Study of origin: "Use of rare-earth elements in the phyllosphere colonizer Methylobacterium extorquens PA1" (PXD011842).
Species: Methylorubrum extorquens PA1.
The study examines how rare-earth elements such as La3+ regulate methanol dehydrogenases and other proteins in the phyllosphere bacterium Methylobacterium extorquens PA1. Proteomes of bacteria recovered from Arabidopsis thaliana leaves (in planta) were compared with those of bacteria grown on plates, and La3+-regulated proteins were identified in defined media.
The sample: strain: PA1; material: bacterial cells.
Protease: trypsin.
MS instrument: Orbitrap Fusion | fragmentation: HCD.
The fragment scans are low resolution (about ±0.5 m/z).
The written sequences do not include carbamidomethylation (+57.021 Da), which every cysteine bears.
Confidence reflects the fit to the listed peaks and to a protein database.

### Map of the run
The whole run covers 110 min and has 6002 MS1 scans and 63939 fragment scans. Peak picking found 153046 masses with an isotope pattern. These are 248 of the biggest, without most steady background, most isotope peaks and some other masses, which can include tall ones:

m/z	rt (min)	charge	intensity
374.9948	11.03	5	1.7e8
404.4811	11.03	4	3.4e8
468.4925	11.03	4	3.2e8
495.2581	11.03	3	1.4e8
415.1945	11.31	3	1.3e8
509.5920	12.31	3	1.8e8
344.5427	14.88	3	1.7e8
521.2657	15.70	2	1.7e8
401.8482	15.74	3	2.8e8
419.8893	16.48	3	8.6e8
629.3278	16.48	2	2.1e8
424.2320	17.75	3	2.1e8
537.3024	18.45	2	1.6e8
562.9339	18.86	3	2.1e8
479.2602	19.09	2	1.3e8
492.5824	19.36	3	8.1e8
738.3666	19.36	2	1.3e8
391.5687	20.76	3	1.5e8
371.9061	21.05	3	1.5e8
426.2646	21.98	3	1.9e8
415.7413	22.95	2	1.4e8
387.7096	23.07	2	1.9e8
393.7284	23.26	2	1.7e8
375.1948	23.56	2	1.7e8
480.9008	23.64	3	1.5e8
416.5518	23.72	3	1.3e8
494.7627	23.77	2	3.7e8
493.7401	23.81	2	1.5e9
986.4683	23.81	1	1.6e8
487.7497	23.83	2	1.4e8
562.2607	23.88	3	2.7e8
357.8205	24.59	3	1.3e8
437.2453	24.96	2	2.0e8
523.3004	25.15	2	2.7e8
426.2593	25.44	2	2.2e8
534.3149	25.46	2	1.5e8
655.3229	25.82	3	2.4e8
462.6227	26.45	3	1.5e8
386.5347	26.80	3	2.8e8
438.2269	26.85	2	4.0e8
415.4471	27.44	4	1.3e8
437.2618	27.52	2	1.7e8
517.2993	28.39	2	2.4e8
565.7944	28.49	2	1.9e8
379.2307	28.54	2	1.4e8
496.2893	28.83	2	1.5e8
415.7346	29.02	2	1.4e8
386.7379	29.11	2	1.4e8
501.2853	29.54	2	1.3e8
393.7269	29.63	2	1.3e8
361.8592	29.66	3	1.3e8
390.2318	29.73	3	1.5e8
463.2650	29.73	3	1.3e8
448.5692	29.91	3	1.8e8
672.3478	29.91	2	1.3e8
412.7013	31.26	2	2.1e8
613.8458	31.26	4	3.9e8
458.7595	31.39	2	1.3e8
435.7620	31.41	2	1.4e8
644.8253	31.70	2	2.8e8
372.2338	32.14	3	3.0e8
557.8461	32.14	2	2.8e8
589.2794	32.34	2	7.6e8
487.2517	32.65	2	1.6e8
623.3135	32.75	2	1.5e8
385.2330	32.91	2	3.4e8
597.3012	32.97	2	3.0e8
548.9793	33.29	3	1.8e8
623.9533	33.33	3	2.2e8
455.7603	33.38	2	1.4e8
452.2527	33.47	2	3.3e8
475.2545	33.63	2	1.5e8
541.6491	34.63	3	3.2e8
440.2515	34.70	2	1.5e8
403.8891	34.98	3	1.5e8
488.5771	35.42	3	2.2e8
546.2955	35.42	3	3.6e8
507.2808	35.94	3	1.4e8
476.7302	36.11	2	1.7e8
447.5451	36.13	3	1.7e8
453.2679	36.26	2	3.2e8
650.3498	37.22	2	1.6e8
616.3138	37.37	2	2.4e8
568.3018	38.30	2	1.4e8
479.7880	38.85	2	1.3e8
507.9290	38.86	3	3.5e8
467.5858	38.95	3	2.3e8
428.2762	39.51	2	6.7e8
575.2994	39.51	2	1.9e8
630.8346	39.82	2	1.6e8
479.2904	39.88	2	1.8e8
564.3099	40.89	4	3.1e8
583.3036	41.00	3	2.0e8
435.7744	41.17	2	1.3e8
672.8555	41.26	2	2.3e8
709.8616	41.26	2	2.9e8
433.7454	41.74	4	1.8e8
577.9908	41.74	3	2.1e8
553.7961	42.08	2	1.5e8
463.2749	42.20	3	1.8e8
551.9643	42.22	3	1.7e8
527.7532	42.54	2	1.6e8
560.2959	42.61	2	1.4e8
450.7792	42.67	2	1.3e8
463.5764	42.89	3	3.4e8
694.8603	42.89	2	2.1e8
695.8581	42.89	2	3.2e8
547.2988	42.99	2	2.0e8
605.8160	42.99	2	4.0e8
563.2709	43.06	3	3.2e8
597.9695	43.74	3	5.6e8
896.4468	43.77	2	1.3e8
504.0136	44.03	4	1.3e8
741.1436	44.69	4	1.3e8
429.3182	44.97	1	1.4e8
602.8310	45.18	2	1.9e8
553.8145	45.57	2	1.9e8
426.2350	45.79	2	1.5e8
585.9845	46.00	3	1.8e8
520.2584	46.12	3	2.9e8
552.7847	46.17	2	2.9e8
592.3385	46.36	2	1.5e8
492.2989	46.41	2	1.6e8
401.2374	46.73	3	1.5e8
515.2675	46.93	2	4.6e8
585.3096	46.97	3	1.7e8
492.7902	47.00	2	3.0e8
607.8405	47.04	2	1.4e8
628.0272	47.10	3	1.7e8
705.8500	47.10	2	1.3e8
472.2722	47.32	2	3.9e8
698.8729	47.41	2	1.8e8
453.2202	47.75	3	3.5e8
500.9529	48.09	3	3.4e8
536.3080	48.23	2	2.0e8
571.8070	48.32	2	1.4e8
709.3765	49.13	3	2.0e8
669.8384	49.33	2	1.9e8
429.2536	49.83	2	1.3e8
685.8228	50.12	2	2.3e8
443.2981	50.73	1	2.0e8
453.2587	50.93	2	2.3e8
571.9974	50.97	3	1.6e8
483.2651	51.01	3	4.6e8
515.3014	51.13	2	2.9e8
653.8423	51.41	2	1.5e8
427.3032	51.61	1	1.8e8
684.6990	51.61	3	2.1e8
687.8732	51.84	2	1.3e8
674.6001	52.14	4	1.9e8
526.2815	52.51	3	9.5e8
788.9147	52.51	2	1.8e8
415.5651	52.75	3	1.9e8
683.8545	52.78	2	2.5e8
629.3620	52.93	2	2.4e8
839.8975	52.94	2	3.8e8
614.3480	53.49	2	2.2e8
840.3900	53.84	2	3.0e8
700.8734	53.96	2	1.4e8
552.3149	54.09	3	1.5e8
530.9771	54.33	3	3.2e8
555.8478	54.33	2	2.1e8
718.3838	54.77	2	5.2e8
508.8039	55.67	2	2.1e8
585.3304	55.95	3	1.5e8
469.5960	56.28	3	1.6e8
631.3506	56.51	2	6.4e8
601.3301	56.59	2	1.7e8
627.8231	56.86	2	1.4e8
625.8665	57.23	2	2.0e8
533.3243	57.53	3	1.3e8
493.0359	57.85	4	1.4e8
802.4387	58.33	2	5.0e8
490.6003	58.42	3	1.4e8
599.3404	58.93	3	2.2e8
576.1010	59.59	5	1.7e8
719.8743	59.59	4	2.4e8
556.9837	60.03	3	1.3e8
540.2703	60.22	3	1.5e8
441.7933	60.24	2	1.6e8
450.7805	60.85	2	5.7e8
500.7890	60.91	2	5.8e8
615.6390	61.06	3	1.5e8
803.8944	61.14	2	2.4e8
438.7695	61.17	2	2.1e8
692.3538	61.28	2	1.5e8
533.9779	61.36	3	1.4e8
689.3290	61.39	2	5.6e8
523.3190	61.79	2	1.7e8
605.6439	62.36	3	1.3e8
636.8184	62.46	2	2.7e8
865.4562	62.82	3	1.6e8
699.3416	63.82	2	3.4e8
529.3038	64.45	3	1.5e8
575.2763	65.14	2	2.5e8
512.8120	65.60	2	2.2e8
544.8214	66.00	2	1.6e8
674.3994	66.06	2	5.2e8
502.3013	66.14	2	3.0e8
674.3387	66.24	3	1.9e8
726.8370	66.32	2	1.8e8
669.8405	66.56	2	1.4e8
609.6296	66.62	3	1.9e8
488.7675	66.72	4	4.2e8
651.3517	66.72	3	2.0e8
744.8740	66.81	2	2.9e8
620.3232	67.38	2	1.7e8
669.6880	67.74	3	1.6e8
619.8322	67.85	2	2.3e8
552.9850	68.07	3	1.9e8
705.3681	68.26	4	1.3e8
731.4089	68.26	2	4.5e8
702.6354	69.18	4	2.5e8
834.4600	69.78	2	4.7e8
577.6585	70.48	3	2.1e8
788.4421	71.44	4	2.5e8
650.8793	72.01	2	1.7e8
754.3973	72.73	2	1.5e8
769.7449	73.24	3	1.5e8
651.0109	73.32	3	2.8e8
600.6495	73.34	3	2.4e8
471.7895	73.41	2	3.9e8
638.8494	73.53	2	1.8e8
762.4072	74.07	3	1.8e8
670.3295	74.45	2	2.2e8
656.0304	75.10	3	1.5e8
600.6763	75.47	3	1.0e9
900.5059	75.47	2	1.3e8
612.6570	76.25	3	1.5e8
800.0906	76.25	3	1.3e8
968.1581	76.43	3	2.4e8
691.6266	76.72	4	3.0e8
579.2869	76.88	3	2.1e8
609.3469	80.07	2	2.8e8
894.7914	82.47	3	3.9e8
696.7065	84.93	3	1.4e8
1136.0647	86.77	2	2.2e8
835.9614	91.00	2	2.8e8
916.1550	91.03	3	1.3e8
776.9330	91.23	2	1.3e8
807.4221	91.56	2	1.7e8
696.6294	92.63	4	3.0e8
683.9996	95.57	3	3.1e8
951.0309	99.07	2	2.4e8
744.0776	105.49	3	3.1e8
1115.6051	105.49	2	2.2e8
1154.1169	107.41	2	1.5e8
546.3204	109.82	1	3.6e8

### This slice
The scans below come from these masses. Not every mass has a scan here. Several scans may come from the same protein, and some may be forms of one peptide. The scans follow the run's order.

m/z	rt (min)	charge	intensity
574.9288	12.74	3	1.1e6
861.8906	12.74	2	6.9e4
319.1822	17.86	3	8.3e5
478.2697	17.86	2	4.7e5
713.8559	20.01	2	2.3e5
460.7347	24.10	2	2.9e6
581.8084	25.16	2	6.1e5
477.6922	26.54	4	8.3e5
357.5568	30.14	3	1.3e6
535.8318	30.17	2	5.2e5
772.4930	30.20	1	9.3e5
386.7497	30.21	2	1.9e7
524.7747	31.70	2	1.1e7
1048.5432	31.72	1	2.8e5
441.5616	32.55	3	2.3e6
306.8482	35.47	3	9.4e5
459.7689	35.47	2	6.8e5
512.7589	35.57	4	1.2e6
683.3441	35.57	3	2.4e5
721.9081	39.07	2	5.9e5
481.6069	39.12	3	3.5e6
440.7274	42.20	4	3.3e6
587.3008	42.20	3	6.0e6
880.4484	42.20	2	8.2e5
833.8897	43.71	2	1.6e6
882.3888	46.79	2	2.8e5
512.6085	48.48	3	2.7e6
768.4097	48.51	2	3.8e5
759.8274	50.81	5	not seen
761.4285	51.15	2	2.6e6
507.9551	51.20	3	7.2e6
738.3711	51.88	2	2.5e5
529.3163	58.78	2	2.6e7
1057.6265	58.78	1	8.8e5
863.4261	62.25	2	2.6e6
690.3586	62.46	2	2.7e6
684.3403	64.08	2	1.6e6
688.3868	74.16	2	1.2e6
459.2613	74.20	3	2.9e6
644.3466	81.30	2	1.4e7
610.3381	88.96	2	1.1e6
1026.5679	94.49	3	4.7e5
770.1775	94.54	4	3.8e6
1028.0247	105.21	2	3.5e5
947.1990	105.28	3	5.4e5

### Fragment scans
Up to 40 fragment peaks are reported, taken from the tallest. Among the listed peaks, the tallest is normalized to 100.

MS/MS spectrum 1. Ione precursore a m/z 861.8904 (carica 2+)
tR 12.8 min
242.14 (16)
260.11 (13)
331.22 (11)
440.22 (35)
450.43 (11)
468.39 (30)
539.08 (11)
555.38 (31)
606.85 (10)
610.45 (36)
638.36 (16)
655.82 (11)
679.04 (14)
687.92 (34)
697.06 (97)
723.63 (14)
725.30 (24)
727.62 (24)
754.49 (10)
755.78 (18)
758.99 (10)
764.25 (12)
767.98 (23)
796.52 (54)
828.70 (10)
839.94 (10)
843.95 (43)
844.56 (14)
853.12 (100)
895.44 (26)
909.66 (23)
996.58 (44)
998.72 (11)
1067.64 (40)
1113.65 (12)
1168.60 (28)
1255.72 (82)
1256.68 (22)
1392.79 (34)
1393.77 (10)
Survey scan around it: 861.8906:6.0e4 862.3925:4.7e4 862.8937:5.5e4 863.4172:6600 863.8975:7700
Ranking: {"STAAHSTATVADTSSCR": 0.99}
Protein: Heparinase II/III family protein (KEC54_14505, A0AAX3W8S6, Methylorubrum extorquens)
Fragment assignments: 610.45: y5+, 725.30: y6+, 796.52: y7+, 895.44: y8+, 996.58: y9+, 1067.64: y10+, 1168.60: y11+, 1255.72: y12+, 1392.79: y13+, 697.06: y13++, 767.98: y15++, 331.22: b4+, 468.39: b5+, 555.38: b6+, 727.62: b8+, 998.72: b11+, 1113.65: b12+, 723.63: y14-H2O++, 758.99: y15-H2O++, 242.14: b3-H2O+, 450.43: b5-H2O+, 638.36: b7-H2O+, 909.66: b10-H2O+, 853.12: prec-H2O++, 1256.68: y12+ isotope, 1393.77: y13+ isotope

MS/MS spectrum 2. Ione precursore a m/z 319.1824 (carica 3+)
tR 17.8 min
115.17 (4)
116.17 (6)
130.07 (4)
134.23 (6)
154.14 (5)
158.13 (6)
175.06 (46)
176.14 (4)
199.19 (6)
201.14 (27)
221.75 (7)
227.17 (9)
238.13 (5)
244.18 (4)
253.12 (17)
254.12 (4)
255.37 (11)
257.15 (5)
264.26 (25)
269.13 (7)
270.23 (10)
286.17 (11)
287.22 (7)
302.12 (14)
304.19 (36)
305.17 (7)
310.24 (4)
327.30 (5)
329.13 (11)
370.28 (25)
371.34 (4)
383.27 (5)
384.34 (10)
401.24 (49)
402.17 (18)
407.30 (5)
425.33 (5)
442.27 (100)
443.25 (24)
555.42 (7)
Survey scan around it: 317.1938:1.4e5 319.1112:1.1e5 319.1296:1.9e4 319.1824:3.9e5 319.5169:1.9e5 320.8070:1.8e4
Ranking: {"LRGDLPER": 0.99}
Protein: Formylmethanofuran dehydrogenase subunit C (Mext_1824, A0ABF7PFK3, Methylorubrum extorquens)
Fragment assignments: 175.06: y1+, 304.19: y2+, 401.24: y3+, 201.14: y3++, 270.23: b2+, 327.30: b3+, 442.27: b4+, 221.75: b4++, 555.42: b5+, 158.13: y1-NH3+, 286.17: y2-H2O+, 383.27: y3-H2O+, 253.12: b2-NH3+, 310.24: b3-NH3+, 402.17: y3+ isotope, 443.25: b4+ isotope

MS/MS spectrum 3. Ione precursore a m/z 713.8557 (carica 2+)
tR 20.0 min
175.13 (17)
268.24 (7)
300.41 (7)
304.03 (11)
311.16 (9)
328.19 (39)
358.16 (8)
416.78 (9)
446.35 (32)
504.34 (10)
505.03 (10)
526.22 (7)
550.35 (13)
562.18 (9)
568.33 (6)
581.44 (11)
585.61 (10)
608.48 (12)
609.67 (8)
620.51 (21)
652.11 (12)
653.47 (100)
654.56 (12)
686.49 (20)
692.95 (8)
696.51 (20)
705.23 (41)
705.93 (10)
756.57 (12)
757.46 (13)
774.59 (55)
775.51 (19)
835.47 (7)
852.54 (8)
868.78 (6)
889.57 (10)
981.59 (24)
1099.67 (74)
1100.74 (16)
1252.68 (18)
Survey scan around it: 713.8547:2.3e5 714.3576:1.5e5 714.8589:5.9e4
Ranking: {"GNRPIDQAEAAER": 0.99}
Protein: Lactate utilization protein (KEC54_14750, A0AAX3W8V4, Methylorubrum extorquens)
Fragment assignments: 175.13: y1+, 446.35: y4+, 774.59: y7+, 889.57: y8+, 1099.67: y10+, 550.35: y10++, 328.19: b3+, 653.47: b6+, 852.54: b8+, 981.59: b9+, 1252.68: b12+, 757.46: y7-NH3+, 311.16: b3-NH3+, 835.47: b8-NH3+, 300.41: a3+, 705.23: prec-H2O++, 654.56: b6+ isotope, 775.51: y7+ isotope, 1100.74: y10+ isotope

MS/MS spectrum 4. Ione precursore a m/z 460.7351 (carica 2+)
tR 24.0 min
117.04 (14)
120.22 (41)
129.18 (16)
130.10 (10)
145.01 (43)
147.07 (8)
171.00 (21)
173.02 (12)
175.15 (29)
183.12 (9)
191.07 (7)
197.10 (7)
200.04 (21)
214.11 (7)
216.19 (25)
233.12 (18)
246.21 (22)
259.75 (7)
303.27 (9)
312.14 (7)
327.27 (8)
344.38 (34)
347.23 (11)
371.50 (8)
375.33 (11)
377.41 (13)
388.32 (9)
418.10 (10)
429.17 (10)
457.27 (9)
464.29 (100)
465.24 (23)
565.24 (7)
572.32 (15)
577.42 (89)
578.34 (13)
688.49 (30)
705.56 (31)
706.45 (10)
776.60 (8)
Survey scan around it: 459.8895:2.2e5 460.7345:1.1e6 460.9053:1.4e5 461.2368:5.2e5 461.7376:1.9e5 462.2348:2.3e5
Ranking: {"SGAQLSMAR": 0.99}
Protein: AprI/Inh family metalloprotease inhibitor (KEC54_20330, A0AAX3WCT0, Methylorubrum extorquens)
Fragment assignments: 175.15: y1+, 246.21: y2+, 377.41: y3+, 464.29: y4+, 577.42: y5+, 705.56: y6+, 776.60: y7+, 145.01: b2+, 216.19: b3+, 344.38: b4+, 457.27: b5+, 688.49: y6-NH3+, 327.27: b4-NH3+, 117.04: a2+, 465.24: y4+ isotope, 578.34: y5+ isotope, 706.45: y6+ isotope

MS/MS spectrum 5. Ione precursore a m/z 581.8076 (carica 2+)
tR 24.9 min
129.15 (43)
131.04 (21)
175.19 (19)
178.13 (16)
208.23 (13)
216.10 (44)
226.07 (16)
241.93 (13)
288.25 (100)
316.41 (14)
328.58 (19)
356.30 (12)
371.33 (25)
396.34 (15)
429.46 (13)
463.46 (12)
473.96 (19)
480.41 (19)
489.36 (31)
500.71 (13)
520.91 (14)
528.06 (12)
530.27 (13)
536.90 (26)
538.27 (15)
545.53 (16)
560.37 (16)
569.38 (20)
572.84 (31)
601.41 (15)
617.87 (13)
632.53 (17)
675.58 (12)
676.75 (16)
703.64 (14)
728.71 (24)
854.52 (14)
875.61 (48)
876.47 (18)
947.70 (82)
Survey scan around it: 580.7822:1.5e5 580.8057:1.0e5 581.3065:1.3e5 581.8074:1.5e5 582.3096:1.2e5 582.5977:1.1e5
Ranking: {"SKGSESLADLR": 0.85}
Protein: tRNA glutamyl-Q(34) synthetase GluQRS (gluQRS, A0AAX3WJP6, Methylorubrum extorquens)
Fragment assignments: 175.19: y1+, 288.25: y2+, 947.70: y9+, 538.27: y10++, 216.10: b2+, 489.36: b5+, 875.61: b9+, 569.38: y5-H2O+, 572.84: prec-H2O++, 876.47: b9+ isotope

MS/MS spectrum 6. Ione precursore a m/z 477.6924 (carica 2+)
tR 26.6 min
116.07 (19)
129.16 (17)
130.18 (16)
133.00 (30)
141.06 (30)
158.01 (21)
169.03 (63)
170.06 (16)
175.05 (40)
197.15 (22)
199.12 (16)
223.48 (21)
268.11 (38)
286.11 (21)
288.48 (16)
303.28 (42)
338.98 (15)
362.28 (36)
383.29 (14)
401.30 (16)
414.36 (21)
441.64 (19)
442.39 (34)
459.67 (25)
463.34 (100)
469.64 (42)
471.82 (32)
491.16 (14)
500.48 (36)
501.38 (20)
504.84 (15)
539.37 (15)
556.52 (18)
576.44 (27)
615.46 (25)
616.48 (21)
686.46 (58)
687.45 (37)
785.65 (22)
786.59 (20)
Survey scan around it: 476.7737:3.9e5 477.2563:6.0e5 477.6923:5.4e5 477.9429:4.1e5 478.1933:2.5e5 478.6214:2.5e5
Ranking: no confident match

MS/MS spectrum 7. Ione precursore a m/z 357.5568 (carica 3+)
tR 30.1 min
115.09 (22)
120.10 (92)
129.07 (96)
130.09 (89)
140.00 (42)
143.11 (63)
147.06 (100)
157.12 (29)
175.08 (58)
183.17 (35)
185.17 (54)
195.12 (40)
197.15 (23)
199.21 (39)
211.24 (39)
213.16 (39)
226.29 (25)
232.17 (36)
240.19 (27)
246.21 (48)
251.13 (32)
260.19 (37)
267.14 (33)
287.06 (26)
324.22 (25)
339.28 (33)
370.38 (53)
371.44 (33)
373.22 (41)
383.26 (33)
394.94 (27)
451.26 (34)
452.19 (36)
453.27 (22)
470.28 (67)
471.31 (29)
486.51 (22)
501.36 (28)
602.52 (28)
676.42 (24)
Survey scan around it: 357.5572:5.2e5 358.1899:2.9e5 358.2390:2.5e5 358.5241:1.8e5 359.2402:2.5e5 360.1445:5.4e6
Ranking: {"ETTRPLILK": 0.95}
Protein: Lactate utilization protein (KEC54_14750, A0AAX3W8V4, Methylorubrum extorquens)
Fragment assignments: 147.06: y1+, 260.19: y2+, 373.22: y3+, 486.51: y4+, 370.38: y6++, 129.07: y1-H2O+

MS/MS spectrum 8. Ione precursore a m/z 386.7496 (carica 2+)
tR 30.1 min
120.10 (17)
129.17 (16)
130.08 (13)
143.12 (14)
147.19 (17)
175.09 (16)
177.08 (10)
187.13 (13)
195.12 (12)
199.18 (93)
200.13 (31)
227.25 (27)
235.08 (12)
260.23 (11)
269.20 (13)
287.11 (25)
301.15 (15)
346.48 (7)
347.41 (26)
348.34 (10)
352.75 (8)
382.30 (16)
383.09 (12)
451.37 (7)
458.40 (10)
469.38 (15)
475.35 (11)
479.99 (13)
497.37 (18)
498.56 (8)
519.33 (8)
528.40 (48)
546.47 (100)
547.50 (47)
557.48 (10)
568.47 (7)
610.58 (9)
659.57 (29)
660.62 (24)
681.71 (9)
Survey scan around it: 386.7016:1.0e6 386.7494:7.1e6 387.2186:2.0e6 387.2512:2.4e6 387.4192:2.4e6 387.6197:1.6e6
Ranking: {"LLAQSLK": 0.99}
Protein: Formylmethanofuran dehydrogenase subunit C (Mext_1824, A0ABF7PFK3, Methylorubrum extorquens)
Fragment assignments: 147.19: y1+, 260.23: y2+, 347.41: y3+, 475.35: y4+, 546.47: y5+, 659.57: y6+, 227.25: b2+, 129.17: y1-H2O+, 458.40: y4-NH3+, 199.18: a2+, 547.50: y5+ isotope

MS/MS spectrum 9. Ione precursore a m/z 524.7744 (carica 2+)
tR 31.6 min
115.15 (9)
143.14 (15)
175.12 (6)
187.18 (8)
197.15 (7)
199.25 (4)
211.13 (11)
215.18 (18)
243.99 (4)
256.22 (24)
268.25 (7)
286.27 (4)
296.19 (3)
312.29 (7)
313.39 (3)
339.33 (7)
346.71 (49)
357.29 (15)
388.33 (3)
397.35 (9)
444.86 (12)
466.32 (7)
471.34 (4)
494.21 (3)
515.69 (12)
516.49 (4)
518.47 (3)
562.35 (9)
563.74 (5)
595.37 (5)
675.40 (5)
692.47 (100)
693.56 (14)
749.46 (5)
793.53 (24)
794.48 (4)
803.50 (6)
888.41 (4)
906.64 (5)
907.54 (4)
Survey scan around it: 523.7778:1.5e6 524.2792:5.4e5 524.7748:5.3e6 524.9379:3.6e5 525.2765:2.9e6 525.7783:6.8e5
Ranking: {"AALTPEQYR": 0.99}
Protein: peptide-methionine (R)-S-oxide reductase (Mchl_0833, B7L0M8, Methylorubrum extorquens)
Fragment assignments: 175.12: y1+, 466.32: y3+, 595.37: y4+, 692.47: y5+, 346.71: y5++, 793.53: y6+, 397.35: y6++, 906.64: y7+, 143.14: b2+, 256.22: b3+, 357.29: b4+, 675.40: y5-NH3+, 444.86: y7-H2O++, 339.33: b4-H2O+, 115.15: a2+, 515.69: prec-H2O++, 693.56: y5+ isotope, 794.48: y6+ isotope

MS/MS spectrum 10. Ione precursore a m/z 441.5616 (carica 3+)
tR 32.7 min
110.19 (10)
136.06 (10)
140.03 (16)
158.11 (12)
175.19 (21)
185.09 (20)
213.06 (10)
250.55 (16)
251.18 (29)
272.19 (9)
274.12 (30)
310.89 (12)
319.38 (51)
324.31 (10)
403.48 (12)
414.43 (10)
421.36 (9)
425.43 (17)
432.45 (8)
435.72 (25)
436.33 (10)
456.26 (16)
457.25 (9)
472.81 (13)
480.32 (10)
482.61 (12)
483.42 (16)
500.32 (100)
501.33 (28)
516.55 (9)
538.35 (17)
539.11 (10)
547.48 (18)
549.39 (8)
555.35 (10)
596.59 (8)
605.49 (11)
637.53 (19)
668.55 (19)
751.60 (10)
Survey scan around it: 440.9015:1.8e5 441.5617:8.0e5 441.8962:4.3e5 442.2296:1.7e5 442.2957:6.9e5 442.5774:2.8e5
Ranking: {"QTEDVLHPEVR": 0.99}
Protein: Lactate utilization protein (KEC54_14750, A0AAX3W8V4, Methylorubrum extorquens)
Fragment assignments: 175.19: y1+, 274.12: y2+, 500.32: y4+, 637.53: y5+, 319.38: y5++, 425.43: y7++, 547.48: y9++, 158.11: y1-NH3+, 456.26: b4-H2O+, 555.35: b5-H2O+, 403.48: y3+ or b7-H2O++, 435.72: prec-H2O+++, 110.19: imm(H), 501.33: y4+ isotope

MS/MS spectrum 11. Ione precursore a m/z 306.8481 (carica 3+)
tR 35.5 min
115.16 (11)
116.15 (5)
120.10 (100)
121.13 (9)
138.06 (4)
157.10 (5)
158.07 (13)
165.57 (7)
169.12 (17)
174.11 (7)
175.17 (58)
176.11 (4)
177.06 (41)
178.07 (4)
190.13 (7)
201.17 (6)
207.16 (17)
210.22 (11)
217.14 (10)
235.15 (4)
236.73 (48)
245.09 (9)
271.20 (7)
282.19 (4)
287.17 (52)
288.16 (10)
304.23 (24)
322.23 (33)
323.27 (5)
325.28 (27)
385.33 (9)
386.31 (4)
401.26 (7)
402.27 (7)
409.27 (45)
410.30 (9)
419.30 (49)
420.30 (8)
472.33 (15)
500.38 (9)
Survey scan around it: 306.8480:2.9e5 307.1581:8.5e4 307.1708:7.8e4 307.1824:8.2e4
Ranking: {"FRPVPFR": 0.99}
Protein: Phosphatidylcholine/phosphatidylserine synthase (KEC54_27060, A0AAX3WMR4, Methylorubrum extorquens)
Fragment assignments: 175.17: y1+, 322.23: y2+, 419.30: y3+, 210.22: y3++, 304.23: b2+, 500.38: b4+, 402.27: y3-NH3+, 287.17: b2-NH3+, 120.10: imm(F), 420.30: y3+ isotope

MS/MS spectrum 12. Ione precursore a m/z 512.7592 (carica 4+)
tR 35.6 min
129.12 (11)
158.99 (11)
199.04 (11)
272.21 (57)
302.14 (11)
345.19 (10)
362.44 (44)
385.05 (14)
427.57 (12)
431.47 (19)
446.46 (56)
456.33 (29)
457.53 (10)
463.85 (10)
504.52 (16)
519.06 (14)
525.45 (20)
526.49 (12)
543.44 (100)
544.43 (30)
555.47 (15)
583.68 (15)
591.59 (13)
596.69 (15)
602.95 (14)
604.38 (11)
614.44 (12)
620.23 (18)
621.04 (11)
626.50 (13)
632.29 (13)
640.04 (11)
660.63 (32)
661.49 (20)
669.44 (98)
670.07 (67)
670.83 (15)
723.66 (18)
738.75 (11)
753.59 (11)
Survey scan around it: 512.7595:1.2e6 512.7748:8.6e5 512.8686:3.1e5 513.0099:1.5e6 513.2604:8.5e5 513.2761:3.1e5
Ranking: {"CKGHLGHVFEDGPAPTGLR": 0.99}
Protein: peptide-methionine (R)-S-oxide reductase (Mchl_0833, B7L0M8, Methylorubrum extorquens)
Fragment assignments: 345.19: y3+, 446.46: y4+, 543.44: y5+, 614.44: y6+, 385.05: y8++, 519.06: b9++, 583.68: b10++, 669.44: b12++, 753.59: b14++, 525.45: y5-H2O+, 660.63: b12-H2O++, 272.21: b2-NH3+ or y5++, 544.43: y5+ isotope

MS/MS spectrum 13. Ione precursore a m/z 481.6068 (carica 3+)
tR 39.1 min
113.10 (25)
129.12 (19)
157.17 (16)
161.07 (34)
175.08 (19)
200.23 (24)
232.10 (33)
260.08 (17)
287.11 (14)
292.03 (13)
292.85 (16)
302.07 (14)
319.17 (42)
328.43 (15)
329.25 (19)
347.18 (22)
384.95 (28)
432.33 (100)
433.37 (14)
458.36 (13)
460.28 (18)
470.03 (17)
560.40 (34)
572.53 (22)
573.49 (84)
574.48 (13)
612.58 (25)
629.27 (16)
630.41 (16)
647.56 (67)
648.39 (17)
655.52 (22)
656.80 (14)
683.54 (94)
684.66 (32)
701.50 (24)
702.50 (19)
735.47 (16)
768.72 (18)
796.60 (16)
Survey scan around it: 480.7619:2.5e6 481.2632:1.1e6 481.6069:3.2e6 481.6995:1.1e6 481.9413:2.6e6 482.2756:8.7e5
Ranking: {"LDRVGAALSQGSIR": 0.95}
Protein: Formylmethanofuran dehydrogenase subunit C (Mext_1824, A0ABF7PFK3, Methylorubrum extorquens)
Fragment assignments: 175.08: y1+, 432.33: y4+, 560.40: y5+, 647.56: y6+, 612.58: b6+, 683.54: b7+, 796.60: b8+, 157.17: y1-H2O+, 433.37: y4+ isotope, 648.39: y6+ isotope, 684.66: b7+ isotope

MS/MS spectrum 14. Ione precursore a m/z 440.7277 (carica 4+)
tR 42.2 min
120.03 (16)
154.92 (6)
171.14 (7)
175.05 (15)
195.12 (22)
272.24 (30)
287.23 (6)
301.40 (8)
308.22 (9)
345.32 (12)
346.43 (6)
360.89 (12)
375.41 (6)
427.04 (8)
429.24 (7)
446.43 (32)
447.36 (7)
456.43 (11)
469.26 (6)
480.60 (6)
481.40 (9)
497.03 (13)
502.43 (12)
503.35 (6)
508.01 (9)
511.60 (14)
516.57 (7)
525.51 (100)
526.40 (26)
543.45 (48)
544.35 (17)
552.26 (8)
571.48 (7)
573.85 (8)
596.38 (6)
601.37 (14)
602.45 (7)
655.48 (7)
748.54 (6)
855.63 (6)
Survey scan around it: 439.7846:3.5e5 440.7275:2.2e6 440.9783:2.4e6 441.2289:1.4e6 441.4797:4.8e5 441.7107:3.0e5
Compared with scan 12, the neutral mass is about 288.13 Da lighter. Recurring here: scan 12's y3+, y4+ and y5+. Moved by the same mass, divided by the ion's charge: scan 12's b12++ to 525.51 (b10++ here).
Ranking: {"GHLGHVFEDGPAPTGLR": 0.99}
Protein: peptide-methionine (R)-S-oxide reductase (Mchl_0833, B7L0M8, Methylorubrum extorquens)
Fragment assignments: 175.05: y1+, 345.32: y3+, 446.43: y4+, 543.45: y5+, 272.24: y5++, 195.12: b2+, 308.22: b3+, 502.43: b5+, 601.37: b6+, 301.40: b6++, 748.54: b7+, 497.03: b9++, 525.51: b10++, 573.85: b11++, 429.24: y4-NH3+, 596.38: y6-H2O+, 571.48: y11-H2O++, 120.03: imm(F), 447.36: y4+ isotope, 544.35: y5+ isotope, 602.45: b6+ isotope

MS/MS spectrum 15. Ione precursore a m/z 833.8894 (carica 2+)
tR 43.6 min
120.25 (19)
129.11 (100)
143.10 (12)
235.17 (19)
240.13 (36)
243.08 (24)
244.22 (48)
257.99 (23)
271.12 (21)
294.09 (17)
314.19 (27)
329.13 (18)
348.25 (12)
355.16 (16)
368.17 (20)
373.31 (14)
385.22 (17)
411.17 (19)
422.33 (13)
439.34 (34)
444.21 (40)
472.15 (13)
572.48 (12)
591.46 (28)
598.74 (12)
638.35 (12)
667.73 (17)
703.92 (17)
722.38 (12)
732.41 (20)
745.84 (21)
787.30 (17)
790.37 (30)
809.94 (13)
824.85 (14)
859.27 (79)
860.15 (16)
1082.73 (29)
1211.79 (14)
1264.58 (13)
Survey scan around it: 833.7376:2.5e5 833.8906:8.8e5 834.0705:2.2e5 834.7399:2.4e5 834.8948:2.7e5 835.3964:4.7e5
Ranking: {"AAQNAEYEAQFAEKP": 0.99}
Protein: Uncharacterized protein (BK022_23405, A0A1S1P1B8, Methylorubrum extorquens)
Fragment assignments: 244.22: y2+, 373.31: y3+, 444.21: y4+, 591.46: y5+, 790.37: y7+, 1082.73: y9+, 1211.79: y10+, 143.10: b2+, 271.12: b3+, 385.22: b4+, 355.16: y3-H2O+, 1264.58: y11-H2O+, 368.17: b4-NH3+, 439.34: b5-NH3+, 859.27: b8-H2O+, 243.08: a3+, 824.85: prec-H2O++, 120.25: imm(F), 860.15: b8-H2O+ isotope

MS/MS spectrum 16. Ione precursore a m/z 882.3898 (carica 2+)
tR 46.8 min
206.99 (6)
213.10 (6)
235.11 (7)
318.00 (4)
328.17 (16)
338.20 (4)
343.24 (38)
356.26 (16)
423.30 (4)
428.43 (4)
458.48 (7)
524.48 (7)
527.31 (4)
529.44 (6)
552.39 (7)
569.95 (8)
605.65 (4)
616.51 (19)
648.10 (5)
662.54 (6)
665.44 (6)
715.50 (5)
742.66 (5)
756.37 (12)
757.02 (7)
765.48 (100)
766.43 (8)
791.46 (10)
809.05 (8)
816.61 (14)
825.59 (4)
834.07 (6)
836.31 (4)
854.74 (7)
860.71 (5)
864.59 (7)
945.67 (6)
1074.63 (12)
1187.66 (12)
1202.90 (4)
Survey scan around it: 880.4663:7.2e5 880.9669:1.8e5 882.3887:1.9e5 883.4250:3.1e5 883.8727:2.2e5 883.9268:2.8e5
Ranking: {"FSPDDGAEETVSADPAR": 0.99}
Protein: tRNA glutamyl-Q(34) synthetase GluQRS (gluQRS, A0AAX3WJP6, Methylorubrum extorquens)
Fragment assignments: 343.24: y3+, 458.48: y4+, 529.44: y5+, 616.51: y6+, 715.50: y7+, 816.61: y8+, 945.67: y9+, 1074.63: y10+, 765.48: y15++, 809.05: y16++, 662.54: a7+, 791.46: a8+

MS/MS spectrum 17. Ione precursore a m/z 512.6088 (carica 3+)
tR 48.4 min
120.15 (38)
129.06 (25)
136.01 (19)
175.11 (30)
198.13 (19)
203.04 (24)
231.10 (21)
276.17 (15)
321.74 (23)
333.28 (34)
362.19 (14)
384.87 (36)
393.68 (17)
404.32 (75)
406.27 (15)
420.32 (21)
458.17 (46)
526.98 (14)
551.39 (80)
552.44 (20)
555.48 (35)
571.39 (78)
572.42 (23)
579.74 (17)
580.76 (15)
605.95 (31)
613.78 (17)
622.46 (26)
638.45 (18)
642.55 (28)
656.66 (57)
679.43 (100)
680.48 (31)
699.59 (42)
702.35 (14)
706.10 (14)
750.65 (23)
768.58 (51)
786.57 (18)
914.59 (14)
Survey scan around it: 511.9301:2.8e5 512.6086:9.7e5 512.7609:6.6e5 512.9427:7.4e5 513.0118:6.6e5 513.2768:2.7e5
Ranking: {"RGMILAGSAGAFAASR": 0.99}
Protein: Formylmethanofuran dehydrogenase subunit C (Mext_1824, A0ABF7PFK3, Methylorubrum extorquens)
Fragment assignments: 175.11: y1+, 333.28: y3+, 404.32: y4+, 551.39: y5+, 276.17: y5++, 622.46: y6+, 679.43: y7+, 571.39: b5+, 642.55: b6+, 321.74: b6++, 699.59: b7+, 786.57: b8+, 393.68: b8++, 914.59: b10+, 458.17: b10++, 384.87: b8-H2O++, 420.32: b9-H2O++, 120.15: imm(F), 552.44: y5+ isotope, 572.42: b5+ isotope, 680.48: y7+ isotope

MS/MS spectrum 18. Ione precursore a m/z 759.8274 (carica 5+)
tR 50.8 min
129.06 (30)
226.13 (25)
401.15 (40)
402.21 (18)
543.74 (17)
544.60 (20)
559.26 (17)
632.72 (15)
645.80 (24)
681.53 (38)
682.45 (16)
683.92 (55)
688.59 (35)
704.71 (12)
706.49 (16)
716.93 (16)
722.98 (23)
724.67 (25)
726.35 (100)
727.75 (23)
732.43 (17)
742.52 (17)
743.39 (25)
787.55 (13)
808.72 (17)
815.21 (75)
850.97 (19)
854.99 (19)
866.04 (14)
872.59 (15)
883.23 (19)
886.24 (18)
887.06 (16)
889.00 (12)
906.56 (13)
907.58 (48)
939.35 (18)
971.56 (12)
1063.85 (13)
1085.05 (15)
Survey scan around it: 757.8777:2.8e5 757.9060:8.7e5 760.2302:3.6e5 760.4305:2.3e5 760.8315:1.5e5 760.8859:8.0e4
Ranking: unknown

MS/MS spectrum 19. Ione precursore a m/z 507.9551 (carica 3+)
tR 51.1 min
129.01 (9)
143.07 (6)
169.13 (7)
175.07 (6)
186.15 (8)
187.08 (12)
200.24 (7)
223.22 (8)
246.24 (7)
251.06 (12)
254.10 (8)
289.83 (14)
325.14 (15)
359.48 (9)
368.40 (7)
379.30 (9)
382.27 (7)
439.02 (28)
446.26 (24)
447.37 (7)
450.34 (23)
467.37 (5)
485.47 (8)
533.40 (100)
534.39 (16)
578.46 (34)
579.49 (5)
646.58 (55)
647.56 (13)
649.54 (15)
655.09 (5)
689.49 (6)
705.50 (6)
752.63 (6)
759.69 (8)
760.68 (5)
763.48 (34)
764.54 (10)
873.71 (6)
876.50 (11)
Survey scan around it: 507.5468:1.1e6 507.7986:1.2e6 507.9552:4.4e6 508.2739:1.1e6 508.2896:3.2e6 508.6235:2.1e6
Ranking: {"HLGAAQANLLSGTLR": 0.99}
Protein: Formylmethanofuran dehydrogenase subunit C (Mext_1824, A0ABF7PFK3, Methylorubrum extorquens)
Fragment assignments: 175.07: y1+, 446.26: y4+, 533.40: y5+, 646.58: y6+, 759.69: y7+, 873.71: y8+, 251.06: b2+, 379.30: b4+, 450.34: b5+, 578.46: b6+, 289.83: b6++, 649.54: b7+, 325.14: b7++, 763.48: b8+, 382.27: b8++, 876.50: b9+, 439.02: b9++, 223.22: a2+, 447.37: y4+ isotope, 534.39: y5+ isotope, 579.49: b6+ isotope, 647.56: y6+ isotope, 764.54: b8+ isotope

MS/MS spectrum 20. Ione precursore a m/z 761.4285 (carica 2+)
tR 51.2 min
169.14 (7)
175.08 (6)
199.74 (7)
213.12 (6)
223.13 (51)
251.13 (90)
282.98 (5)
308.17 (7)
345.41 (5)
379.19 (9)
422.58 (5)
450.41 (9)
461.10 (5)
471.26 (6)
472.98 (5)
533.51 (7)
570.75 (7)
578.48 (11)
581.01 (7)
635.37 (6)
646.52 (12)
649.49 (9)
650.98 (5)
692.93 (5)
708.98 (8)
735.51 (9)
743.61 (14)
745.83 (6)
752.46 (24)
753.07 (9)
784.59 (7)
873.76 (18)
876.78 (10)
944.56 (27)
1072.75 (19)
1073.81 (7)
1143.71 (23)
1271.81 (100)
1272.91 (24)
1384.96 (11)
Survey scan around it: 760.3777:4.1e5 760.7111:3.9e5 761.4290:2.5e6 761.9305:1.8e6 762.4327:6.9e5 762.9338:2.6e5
Same neutral mass as scan 19, in a different charge state and at about the same time. Recurring here: scan 19's b5+, b6+, b7+, b9+, y1+, y5+, y6+ and y8+.
Ranking: {"HLGAAQANLLSGTLR": 0.99}
Protein: Formylmethanofuran dehydrogenase subunit C (Mext_1824, A0ABF7PFK3, Methylorubrum extorquens)
Fragment assignments: 175.08: y1+, 533.51: y5+, 646.52: y6+, 873.76: y8+, 944.56: y9+, 472.98: y9++, 1072.75: y10+, 1143.71: y11+, 1271.81: y13+, 1384.96: y14+, 692.93: y14++, 251.13: b2+, 308.17: b3+, 379.19: b4+, 450.41: b5+, 578.48: b6+, 649.49: b7+, 876.78: b9+, 223.13: a2+, 735.51: a8+, 752.46: prec-H2O++, 1073.81: y10+ isotope, 1272.91: y13+ isotope

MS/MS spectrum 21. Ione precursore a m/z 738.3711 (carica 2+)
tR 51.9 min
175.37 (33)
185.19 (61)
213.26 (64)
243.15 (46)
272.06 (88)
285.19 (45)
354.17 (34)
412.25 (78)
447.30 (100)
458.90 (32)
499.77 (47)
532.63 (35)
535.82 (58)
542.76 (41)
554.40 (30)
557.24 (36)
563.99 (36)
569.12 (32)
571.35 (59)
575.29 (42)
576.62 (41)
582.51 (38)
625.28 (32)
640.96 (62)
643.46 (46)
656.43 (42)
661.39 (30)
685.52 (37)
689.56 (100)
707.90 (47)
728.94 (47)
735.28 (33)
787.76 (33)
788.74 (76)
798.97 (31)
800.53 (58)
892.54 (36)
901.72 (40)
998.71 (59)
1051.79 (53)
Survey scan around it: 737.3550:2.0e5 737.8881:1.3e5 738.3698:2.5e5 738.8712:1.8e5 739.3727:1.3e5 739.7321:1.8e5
Ranking: {"LDGSDSLVIEGGSAR": 0.90}
Protein: Formylmethanofuran dehydrogenase subunit C (Mext_1824, A0ABF7PFK3, Methylorubrum extorquens)
Fragment assignments: 175.37: y1+, 447.30: y5+, 576.62: y6+, 689.56: y7+, 788.74: y8+, 901.72: y9+, 575.29: b6+

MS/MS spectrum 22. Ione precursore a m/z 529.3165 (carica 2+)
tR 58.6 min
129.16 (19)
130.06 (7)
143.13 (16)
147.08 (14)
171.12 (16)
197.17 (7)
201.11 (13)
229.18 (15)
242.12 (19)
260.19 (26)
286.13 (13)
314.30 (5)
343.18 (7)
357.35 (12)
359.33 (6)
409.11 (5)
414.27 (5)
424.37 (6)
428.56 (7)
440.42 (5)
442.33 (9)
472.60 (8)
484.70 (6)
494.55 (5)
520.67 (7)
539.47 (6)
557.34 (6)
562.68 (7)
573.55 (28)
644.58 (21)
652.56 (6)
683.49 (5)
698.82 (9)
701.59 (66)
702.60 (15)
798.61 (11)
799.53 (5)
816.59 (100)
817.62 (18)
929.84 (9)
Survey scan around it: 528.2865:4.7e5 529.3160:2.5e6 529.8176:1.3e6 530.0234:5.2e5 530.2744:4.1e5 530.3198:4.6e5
Ranking: {"AGLDGATLVIK": 0.99}
Protein: Formylmethanofuran dehydrogenase subunit C (Mext_1824, A0ABF7PFK3, Methylorubrum extorquens)
Fragment assignments: 260.19: y2+, 359.33: y3+, 472.60: y4+, 573.55: y5+, 644.58: y6+, 701.59: y7+, 816.59: y8+, 409.11: y8++, 929.84: y9+, 129.16: b2+, 357.35: b4+, 414.27: b5+, 798.61: b9+, 683.49: y7-H2O+, 520.67: prec-H2O++, 702.60: y7+ isotope, 817.62: y8+ isotope

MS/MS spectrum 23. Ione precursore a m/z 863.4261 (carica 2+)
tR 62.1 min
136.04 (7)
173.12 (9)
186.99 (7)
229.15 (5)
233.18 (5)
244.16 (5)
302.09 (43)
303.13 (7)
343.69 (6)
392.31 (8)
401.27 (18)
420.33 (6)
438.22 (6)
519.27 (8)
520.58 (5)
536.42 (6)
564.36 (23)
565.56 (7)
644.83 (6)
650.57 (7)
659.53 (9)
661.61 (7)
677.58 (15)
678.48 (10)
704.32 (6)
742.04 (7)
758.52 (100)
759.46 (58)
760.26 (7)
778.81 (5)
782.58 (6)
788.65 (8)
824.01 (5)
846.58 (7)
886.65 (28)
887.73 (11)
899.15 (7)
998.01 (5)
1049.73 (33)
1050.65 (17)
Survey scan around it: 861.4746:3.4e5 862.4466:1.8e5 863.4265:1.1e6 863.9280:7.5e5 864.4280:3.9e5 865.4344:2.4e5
Ranking: {"DGEVYLYQPGGTVTAR": 0.99}
Protein: AprI/Inh family metalloprotease inhibitor (KEC54_20330, A0AAX3WCT0, Methylorubrum extorquens)
Fragment assignments: 661.61: y7+, 758.52: y8+, 886.65: y9+, 1049.73: y10+, 173.12: b2+, 302.09: b3+, 401.27: b4+, 564.36: b5+, 677.58: b6+, 229.15: y2-NH3+, 659.53: b6-H2O+, 536.42: a5+, 136.04: imm(Y), 565.56: b5+ isotope, 759.46: y8+ isotope, 887.73: y9+ isotope, 1050.65: y10+ isotope

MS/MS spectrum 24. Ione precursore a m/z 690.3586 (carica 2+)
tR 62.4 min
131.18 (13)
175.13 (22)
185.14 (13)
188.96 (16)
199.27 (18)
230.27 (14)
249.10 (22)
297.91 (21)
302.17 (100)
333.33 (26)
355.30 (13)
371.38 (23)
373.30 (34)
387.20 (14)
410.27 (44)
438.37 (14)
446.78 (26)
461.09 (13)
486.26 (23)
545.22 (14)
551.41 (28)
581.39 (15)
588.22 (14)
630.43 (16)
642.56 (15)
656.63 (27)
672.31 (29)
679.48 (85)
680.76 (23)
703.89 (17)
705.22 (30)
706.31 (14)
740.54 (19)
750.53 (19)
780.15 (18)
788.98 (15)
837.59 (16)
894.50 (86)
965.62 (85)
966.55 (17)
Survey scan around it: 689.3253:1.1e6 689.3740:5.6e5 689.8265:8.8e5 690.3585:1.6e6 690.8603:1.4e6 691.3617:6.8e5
Relative to scan 17, this peptide measures about 156.10 Da lighter. Recurring here: scan 17's y1+, y3+, y5+ and y7+. Shifted by that mass: scan 17's b6+ to 486.26 (b5+ here), b8+ to 630.43 (b7+ here).
Ranking: {"GMILAGSAGAFAASR": 0.99}
Protein: Formylmethanofuran dehydrogenase subunit C (Mext_1824, A0ABF7PFK3, Methylorubrum extorquens)
Fragment assignments: 175.13: y1+, 333.33: y3+, 551.41: y5+, 679.48: y7+, 750.53: y8+, 837.59: y9+, 894.50: y10+, 965.62: y11+, 302.17: b3+, 486.26: b5+, 630.43: b7+, 410.27: y9-H2O++, 740.54: b9-H2O+, 966.55: y11+ isotope

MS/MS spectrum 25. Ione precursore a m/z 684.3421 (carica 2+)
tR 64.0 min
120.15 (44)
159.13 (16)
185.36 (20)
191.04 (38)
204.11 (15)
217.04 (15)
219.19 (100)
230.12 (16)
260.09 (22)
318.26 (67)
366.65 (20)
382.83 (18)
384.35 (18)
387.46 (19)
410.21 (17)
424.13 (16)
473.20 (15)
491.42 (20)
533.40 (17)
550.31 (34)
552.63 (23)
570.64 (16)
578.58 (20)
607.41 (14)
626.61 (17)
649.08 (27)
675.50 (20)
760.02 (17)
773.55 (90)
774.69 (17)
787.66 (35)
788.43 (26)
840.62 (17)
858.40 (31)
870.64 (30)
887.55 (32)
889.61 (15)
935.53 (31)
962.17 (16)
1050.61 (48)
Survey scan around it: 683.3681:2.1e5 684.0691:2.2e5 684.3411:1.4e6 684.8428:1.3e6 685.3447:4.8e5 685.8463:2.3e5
Ranking: {"FAVYNPANTWGK": 0.99}
Protein: Lactate utilization protein (KEC54_14750, A0AAX3W8V4, Methylorubrum extorquens)
Fragment assignments: 204.11: y2+, 491.42: y4+, 773.55: y7+, 387.46: y7++, 887.55: y8+, 1050.61: y9+, 219.19: b2+, 318.26: b3+, 159.13: imm(W), 774.69: y7+ isotope

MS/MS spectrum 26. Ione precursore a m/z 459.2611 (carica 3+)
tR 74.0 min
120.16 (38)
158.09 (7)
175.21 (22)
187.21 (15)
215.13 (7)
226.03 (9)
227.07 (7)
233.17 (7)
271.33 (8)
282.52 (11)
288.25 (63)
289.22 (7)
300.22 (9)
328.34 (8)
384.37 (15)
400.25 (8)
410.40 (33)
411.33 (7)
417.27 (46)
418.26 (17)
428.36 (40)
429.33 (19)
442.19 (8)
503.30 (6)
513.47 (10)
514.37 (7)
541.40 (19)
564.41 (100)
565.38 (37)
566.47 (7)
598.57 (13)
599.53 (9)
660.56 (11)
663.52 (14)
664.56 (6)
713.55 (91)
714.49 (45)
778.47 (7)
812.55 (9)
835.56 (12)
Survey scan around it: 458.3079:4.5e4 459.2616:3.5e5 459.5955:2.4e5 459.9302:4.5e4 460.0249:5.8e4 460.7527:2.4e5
Ranking: {"RGLTLGDVFEIR": 0.99}
Protein: Formylmethanofuran dehydrogenase subunit C (Mext_1824, A0ABF7PFK3, Methylorubrum extorquens)
Fragment assignments: 175.21: y1+, 288.25: y2+, 417.27: y3+, 564.41: y4+, 663.52: y5+, 778.47: y6+, 835.56: y7+, 428.36: b4+, 541.40: b5+, 598.57: b6+, 713.55: b7+, 812.55: b8+, 158.09: y1-NH3+, 513.47: a5+, 271.33: b5++ or y2-NH3+, 120.16: imm(F), 565.38: y4+ isotope, 664.56: y5+ isotope, 714.49: b7+ isotope

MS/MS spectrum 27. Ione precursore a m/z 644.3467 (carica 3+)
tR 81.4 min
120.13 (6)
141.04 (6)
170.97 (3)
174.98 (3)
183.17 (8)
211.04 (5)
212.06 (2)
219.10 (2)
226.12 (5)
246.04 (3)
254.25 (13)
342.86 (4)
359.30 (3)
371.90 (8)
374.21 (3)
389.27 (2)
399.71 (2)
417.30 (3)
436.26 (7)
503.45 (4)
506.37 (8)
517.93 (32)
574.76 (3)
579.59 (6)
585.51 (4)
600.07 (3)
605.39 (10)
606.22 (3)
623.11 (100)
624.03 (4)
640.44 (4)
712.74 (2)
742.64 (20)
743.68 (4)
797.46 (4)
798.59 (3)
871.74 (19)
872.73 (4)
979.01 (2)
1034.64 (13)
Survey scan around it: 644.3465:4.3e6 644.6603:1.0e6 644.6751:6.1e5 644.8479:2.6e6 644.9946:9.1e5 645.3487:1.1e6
Ranking: no peptide assigned

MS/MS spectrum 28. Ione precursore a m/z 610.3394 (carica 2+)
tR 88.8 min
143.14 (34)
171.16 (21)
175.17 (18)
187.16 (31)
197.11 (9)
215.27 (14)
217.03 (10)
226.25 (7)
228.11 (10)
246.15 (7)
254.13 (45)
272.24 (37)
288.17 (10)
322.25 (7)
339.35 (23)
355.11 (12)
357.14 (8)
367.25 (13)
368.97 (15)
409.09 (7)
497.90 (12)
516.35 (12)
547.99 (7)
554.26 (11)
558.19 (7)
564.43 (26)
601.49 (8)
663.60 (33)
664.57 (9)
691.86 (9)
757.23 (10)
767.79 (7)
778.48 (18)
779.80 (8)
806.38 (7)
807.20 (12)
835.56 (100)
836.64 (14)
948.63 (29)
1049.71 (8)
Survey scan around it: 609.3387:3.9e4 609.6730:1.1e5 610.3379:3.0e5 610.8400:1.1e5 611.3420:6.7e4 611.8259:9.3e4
Compared with scan 26, the neutral mass is about 156.10 Da lighter. Shared peaks include that scan's y1+, y2+, y4+, y5+, y6+ and y7+. Moved by the same mass: that scan's b4+ to 272.24 (b3+ here).
Ranking: {"GLTLGDVFEIR": 0.99}
Protein: Formylmethanofuran dehydrogenase subunit C (Mext_1824, A0ABF7PFK3, Methylorubrum extorquens)
Fragment assignments: 175.17: y1+, 288.17: y2+, 564.43: y4+, 663.60: y5+, 778.48: y6+, 835.56: y7+, 948.63: y8+, 1049.71: y9+, 171.16: b2+, 272.24: b3+, 516.35: y9-H2O++, 254.13: b3-H2O+, 367.25: b4-H2O+, 143.14: a2+, 601.49: prec-H2O++, 664.57: y5+ isotope, 836.64: y7+ isotope

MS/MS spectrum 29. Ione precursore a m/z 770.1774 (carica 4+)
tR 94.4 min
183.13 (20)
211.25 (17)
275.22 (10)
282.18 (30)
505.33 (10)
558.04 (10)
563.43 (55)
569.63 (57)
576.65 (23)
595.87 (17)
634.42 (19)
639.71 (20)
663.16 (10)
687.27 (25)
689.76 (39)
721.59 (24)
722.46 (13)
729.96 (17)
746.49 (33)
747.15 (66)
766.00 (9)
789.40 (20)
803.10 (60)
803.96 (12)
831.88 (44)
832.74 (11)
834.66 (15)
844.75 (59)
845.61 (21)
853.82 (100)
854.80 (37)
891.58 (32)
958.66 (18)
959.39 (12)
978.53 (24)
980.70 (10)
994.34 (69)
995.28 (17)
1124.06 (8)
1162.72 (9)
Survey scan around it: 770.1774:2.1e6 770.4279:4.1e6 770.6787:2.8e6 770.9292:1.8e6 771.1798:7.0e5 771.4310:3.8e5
Ranking: {"LRGDLPERVDLLNITPLALSGLSETEAGK": 0.99}
Protein: Formylmethanofuran dehydrogenase subunit C (Mext_1824, A0ABF7PFK3, Methylorubrum extorquens)
Fragment assignments: 275.22: y3+, 505.33: y5+, 634.42: y6+, 721.59: y7+, 834.66: y8+, 891.58: y9+, 978.53: y10+, 1162.72: y12+, 687.27: y14++, 576.65: b10++, 689.76: b12++, 746.49: b13++, 803.10: b14++, 853.82: b15++, 569.63: b15+++, 958.66: b17++, 639.71: b17+++, 994.34: b18++, 663.16: b18+++, 729.96: b20+++, 844.75: b15-H2O++, 766.00: prec-H2O++++, 722.46: y7+ isotope

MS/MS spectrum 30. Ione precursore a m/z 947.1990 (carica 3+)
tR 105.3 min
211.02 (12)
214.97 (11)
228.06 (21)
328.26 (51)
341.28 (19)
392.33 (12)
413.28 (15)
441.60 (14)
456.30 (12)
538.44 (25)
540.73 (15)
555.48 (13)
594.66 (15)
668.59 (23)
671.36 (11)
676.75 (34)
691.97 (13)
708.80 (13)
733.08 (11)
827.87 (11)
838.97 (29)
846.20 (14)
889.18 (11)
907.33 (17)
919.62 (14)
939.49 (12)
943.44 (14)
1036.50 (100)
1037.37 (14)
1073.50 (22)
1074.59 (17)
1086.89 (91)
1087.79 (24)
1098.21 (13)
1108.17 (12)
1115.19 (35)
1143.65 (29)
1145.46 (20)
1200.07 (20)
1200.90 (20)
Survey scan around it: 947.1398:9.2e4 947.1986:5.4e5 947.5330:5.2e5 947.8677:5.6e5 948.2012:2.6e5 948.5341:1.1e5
Ranking: {"VDLLNITPLALSGLSETEAGKLAIGTSR": 0.90}
Protein: Formylmethanofuran dehydrogenase subunit C (Mext_1824, A0ABF7PFK3, Methylorubrum extorquens)
Fragment assignments: 211.02: y4++, 1036.50: y21++, 1086.89: y22++, 328.26: b3+, 441.60: b4+, 555.48: b5+, 668.59: b6+, 538.44: b5-NH3+, 1145.46: b23-H2O++

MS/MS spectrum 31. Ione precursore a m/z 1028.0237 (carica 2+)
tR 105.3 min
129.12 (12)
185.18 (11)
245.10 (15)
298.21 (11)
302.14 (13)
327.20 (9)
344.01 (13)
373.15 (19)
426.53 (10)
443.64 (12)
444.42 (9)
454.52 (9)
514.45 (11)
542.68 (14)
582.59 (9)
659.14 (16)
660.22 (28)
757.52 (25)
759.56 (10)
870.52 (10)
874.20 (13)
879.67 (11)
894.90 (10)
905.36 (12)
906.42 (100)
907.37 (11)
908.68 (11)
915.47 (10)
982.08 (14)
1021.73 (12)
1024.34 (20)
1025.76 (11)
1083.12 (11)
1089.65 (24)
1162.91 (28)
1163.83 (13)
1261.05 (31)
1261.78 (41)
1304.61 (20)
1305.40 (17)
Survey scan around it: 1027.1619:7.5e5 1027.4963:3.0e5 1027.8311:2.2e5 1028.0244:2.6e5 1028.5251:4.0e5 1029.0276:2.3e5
Ranking: {"LLAPFPEALDGGDVPAWMR": 0.50}
Protein: Glycosyltransferase (KEC54_06975, A0AAX3WL96, Methylorubrum extorquens), if the peptide is right
Fragment assignments: 660.22: y5+, 759.56: y6+, 874.20: y7+, 757.52: y14++, 879.67: y16++, 298.21: b3+, 870.52: y16-H2O++, 906.42: y17-H2O++

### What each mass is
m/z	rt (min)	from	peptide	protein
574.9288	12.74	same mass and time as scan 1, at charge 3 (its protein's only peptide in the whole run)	STAAHSTATVADTSSCR	Heparinase II/III family protein (A0AAX3W8S6) (rests on one peptide)
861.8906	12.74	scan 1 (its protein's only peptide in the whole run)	STAAHSTATVADTSSCR	Heparinase II/III family protein (A0AAX3W8S6) (rests on one peptide)
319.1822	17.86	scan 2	LRGDLPER	Formylmethanofuran dehydrogenase subunit C (A0ABF7PFK3)
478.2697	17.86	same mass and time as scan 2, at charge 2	LRGDLPER	Formylmethanofuran dehydrogenase subunit C (A0ABF7PFK3)
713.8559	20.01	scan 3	GNRPIDQAEAAER	Lactate utilization protein (A0AAX3W8V4)
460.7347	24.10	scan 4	SGAQLSMAR	AprI/Inh family metalloprotease inhibitor (A0AAX3WCT0)
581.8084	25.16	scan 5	SKGSESLADLR	gluQRS
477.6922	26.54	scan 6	unlabelled	-
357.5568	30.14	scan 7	ETTRPLILK	Lactate utilization protein (A0AAX3W8V4)
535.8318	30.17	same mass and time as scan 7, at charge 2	ETTRPLILK	Lactate utilization protein (A0AAX3W8V4)
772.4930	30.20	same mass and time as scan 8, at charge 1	LLAQSLK	Formylmethanofuran dehydrogenase subunit C (A0ABF7PFK3)
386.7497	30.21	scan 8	LLAQSLK	Formylmethanofuran dehydrogenase subunit C (A0ABF7PFK3)
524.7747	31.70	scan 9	AALTPEQYR	peptide-methionine (R)-S-oxide reductase (B7L0M8)
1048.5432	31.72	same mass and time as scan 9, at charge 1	AALTPEQYR	peptide-methionine (R)-S-oxide reductase (B7L0M8)
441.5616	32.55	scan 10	QTEDVLHPEVR	Lactate utilization protein (A0AAX3W8V4)
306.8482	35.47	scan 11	FRPVPFR	Phosphatidylcholine/phosphatidylserine synthase (A0AAX3WMR4)
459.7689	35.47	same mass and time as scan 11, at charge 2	FRPVPFR	Phosphatidylcholine/phosphatidylserine synthase (A0AAX3WMR4)
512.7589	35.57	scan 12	CKGHLGHVFEDGPAPTGLR	peptide-methionine (R)-S-oxide reductase (B7L0M8)
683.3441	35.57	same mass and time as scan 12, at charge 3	CKGHLGHVFEDGPAPTGLR	peptide-methionine (R)-S-oxide reductase (B7L0M8)
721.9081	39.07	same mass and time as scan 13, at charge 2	LDRVGAALSQGSIR	Formylmethanofuran dehydrogenase subunit C (A0ABF7PFK3)
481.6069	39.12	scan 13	LDRVGAALSQGSIR	Formylmethanofuran dehydrogenase subunit C (A0ABF7PFK3)
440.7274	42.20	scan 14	GHLGHVFEDGPAPTGLR	peptide-methionine (R)-S-oxide reductase (B7L0M8)
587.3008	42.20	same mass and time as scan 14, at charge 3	GHLGHVFEDGPAPTGLR	peptide-methionine (R)-S-oxide reductase (B7L0M8)
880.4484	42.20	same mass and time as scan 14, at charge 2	GHLGHVFEDGPAPTGLR	peptide-methionine (R)-S-oxide reductase (B7L0M8)
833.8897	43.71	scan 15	AAQNAEYEAQFAEKP	Uncharacterized protein (A0A1S1P1B8)
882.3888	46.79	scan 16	FSPDDGAEETVSADPAR	gluQRS
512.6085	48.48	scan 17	RGMILAGSAGAFAASR	Formylmethanofuran dehydrogenase subunit C (A0ABF7PFK3)
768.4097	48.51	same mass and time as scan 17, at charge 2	RGMILAGSAGAFAASR	Formylmethanofuran dehydrogenase subunit C (A0ABF7PFK3)
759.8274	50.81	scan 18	unlabelled	-
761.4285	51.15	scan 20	HLGAAQANLLSGTLR	Formylmethanofuran dehydrogenase subunit C (A0ABF7PFK3)
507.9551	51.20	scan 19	HLGAAQANLLSGTLR	Formylmethanofuran dehydrogenase subunit C (A0ABF7PFK3)
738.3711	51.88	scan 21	LDGSDSLVIEGGSAR	Formylmethanofuran dehydrogenase subunit C (A0ABF7PFK3)
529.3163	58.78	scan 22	AGLDGATLVIK	Formylmethanofuran dehydrogenase subunit C (A0ABF7PFK3)
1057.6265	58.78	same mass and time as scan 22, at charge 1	AGLDGATLVIK	Formylmethanofuran dehydrogenase subunit C (A0ABF7PFK3)
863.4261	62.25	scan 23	DGEVYLYQPGGTVTAR	AprI/Inh family metalloprotease inhibitor (A0AAX3WCT0)
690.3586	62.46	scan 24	GMILAGSAGAFAASR	Formylmethanofuran dehydrogenase subunit C (A0ABF7PFK3)
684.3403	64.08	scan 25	FAVYNPANTWGK	Lactate utilization protein (A0AAX3W8V4)
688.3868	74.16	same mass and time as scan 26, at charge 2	RGLTLGDVFEIR	Formylmethanofuran dehydrogenase subunit C (A0ABF7PFK3)
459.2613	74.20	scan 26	RGLTLGDVFEIR	Formylmethanofuran dehydrogenase subunit C (A0ABF7PFK3)
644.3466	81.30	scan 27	unlabelled	-
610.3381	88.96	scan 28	GLTLGDVFEIR	Formylmethanofuran dehydrogenase subunit C (A0ABF7PFK3)
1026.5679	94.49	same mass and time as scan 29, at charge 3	LRGDLPERVDLLNITPLALSGLSETEAGK	Formylmethanofuran dehydrogenase subunit C (A0ABF7PFK3)
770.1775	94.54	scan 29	LRGDLPERVDLLNITPLALSGLSETEAGK	Formylmethanofuran dehydrogenase subunit C (A0ABF7PFK3)
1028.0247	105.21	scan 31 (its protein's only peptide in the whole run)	LLAPFPEALDGGDVPAWMR (uncertain)	Glycosyltransferase (A0AAX3WL96), if the peptide is right (rests on one peptide)
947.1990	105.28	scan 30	VDLLNITPLALSGLSETEAGKLAIGTSR	Formylmethanofuran dehydrogenase subunit C (A0ABF7PFK3)

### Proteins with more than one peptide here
- Scans 2, 8, 13, 17, 19, 20, 21, 22, 24, 26, 28, 29 and 30: 12 peptides of Formylmethanofuran dehydrogenase subunit C (Mext_1824, A0ABF7PFK3, Methylorubrum extorquens). These scans cover residues 6-82, 138-148, 161-176 and 226-247 of its 265 residues.
- Scans 3, 7, 10 and 25: 4 peptides of Lactate utilization protein (KEC54_14750, A0AAX3W8V4, Methylorubrum extorquens). These scans cover residues 10-20, 62-74, 249-257 and 486-497 of its 524 residues.
- Scans 4 and 23: 2 peptides of AprI/Inh family metalloprotease inhibitor (KEC54_20330, A0AAX3WCT0, Methylorubrum extorquens). These scans cover residues 149-164 and 179-187 of its 187 residues.
- Scans 5 and 16: 2 peptides of tRNA glutamyl-Q(34) synthetase GluQRS (gluQRS, A0AAX3WJP6, Methylorubrum extorquens). These scans cover residues 177-193 and 268-278 of its 297 residues.
- Scans 9, 12 and 14: 3 peptides of peptide-methionine (R)-S-oxide reductase (Mchl_0833, B7L0M8, Methylorubrum extorquens). These scans cover residues 21-29 and 106-124 of its 138 residues.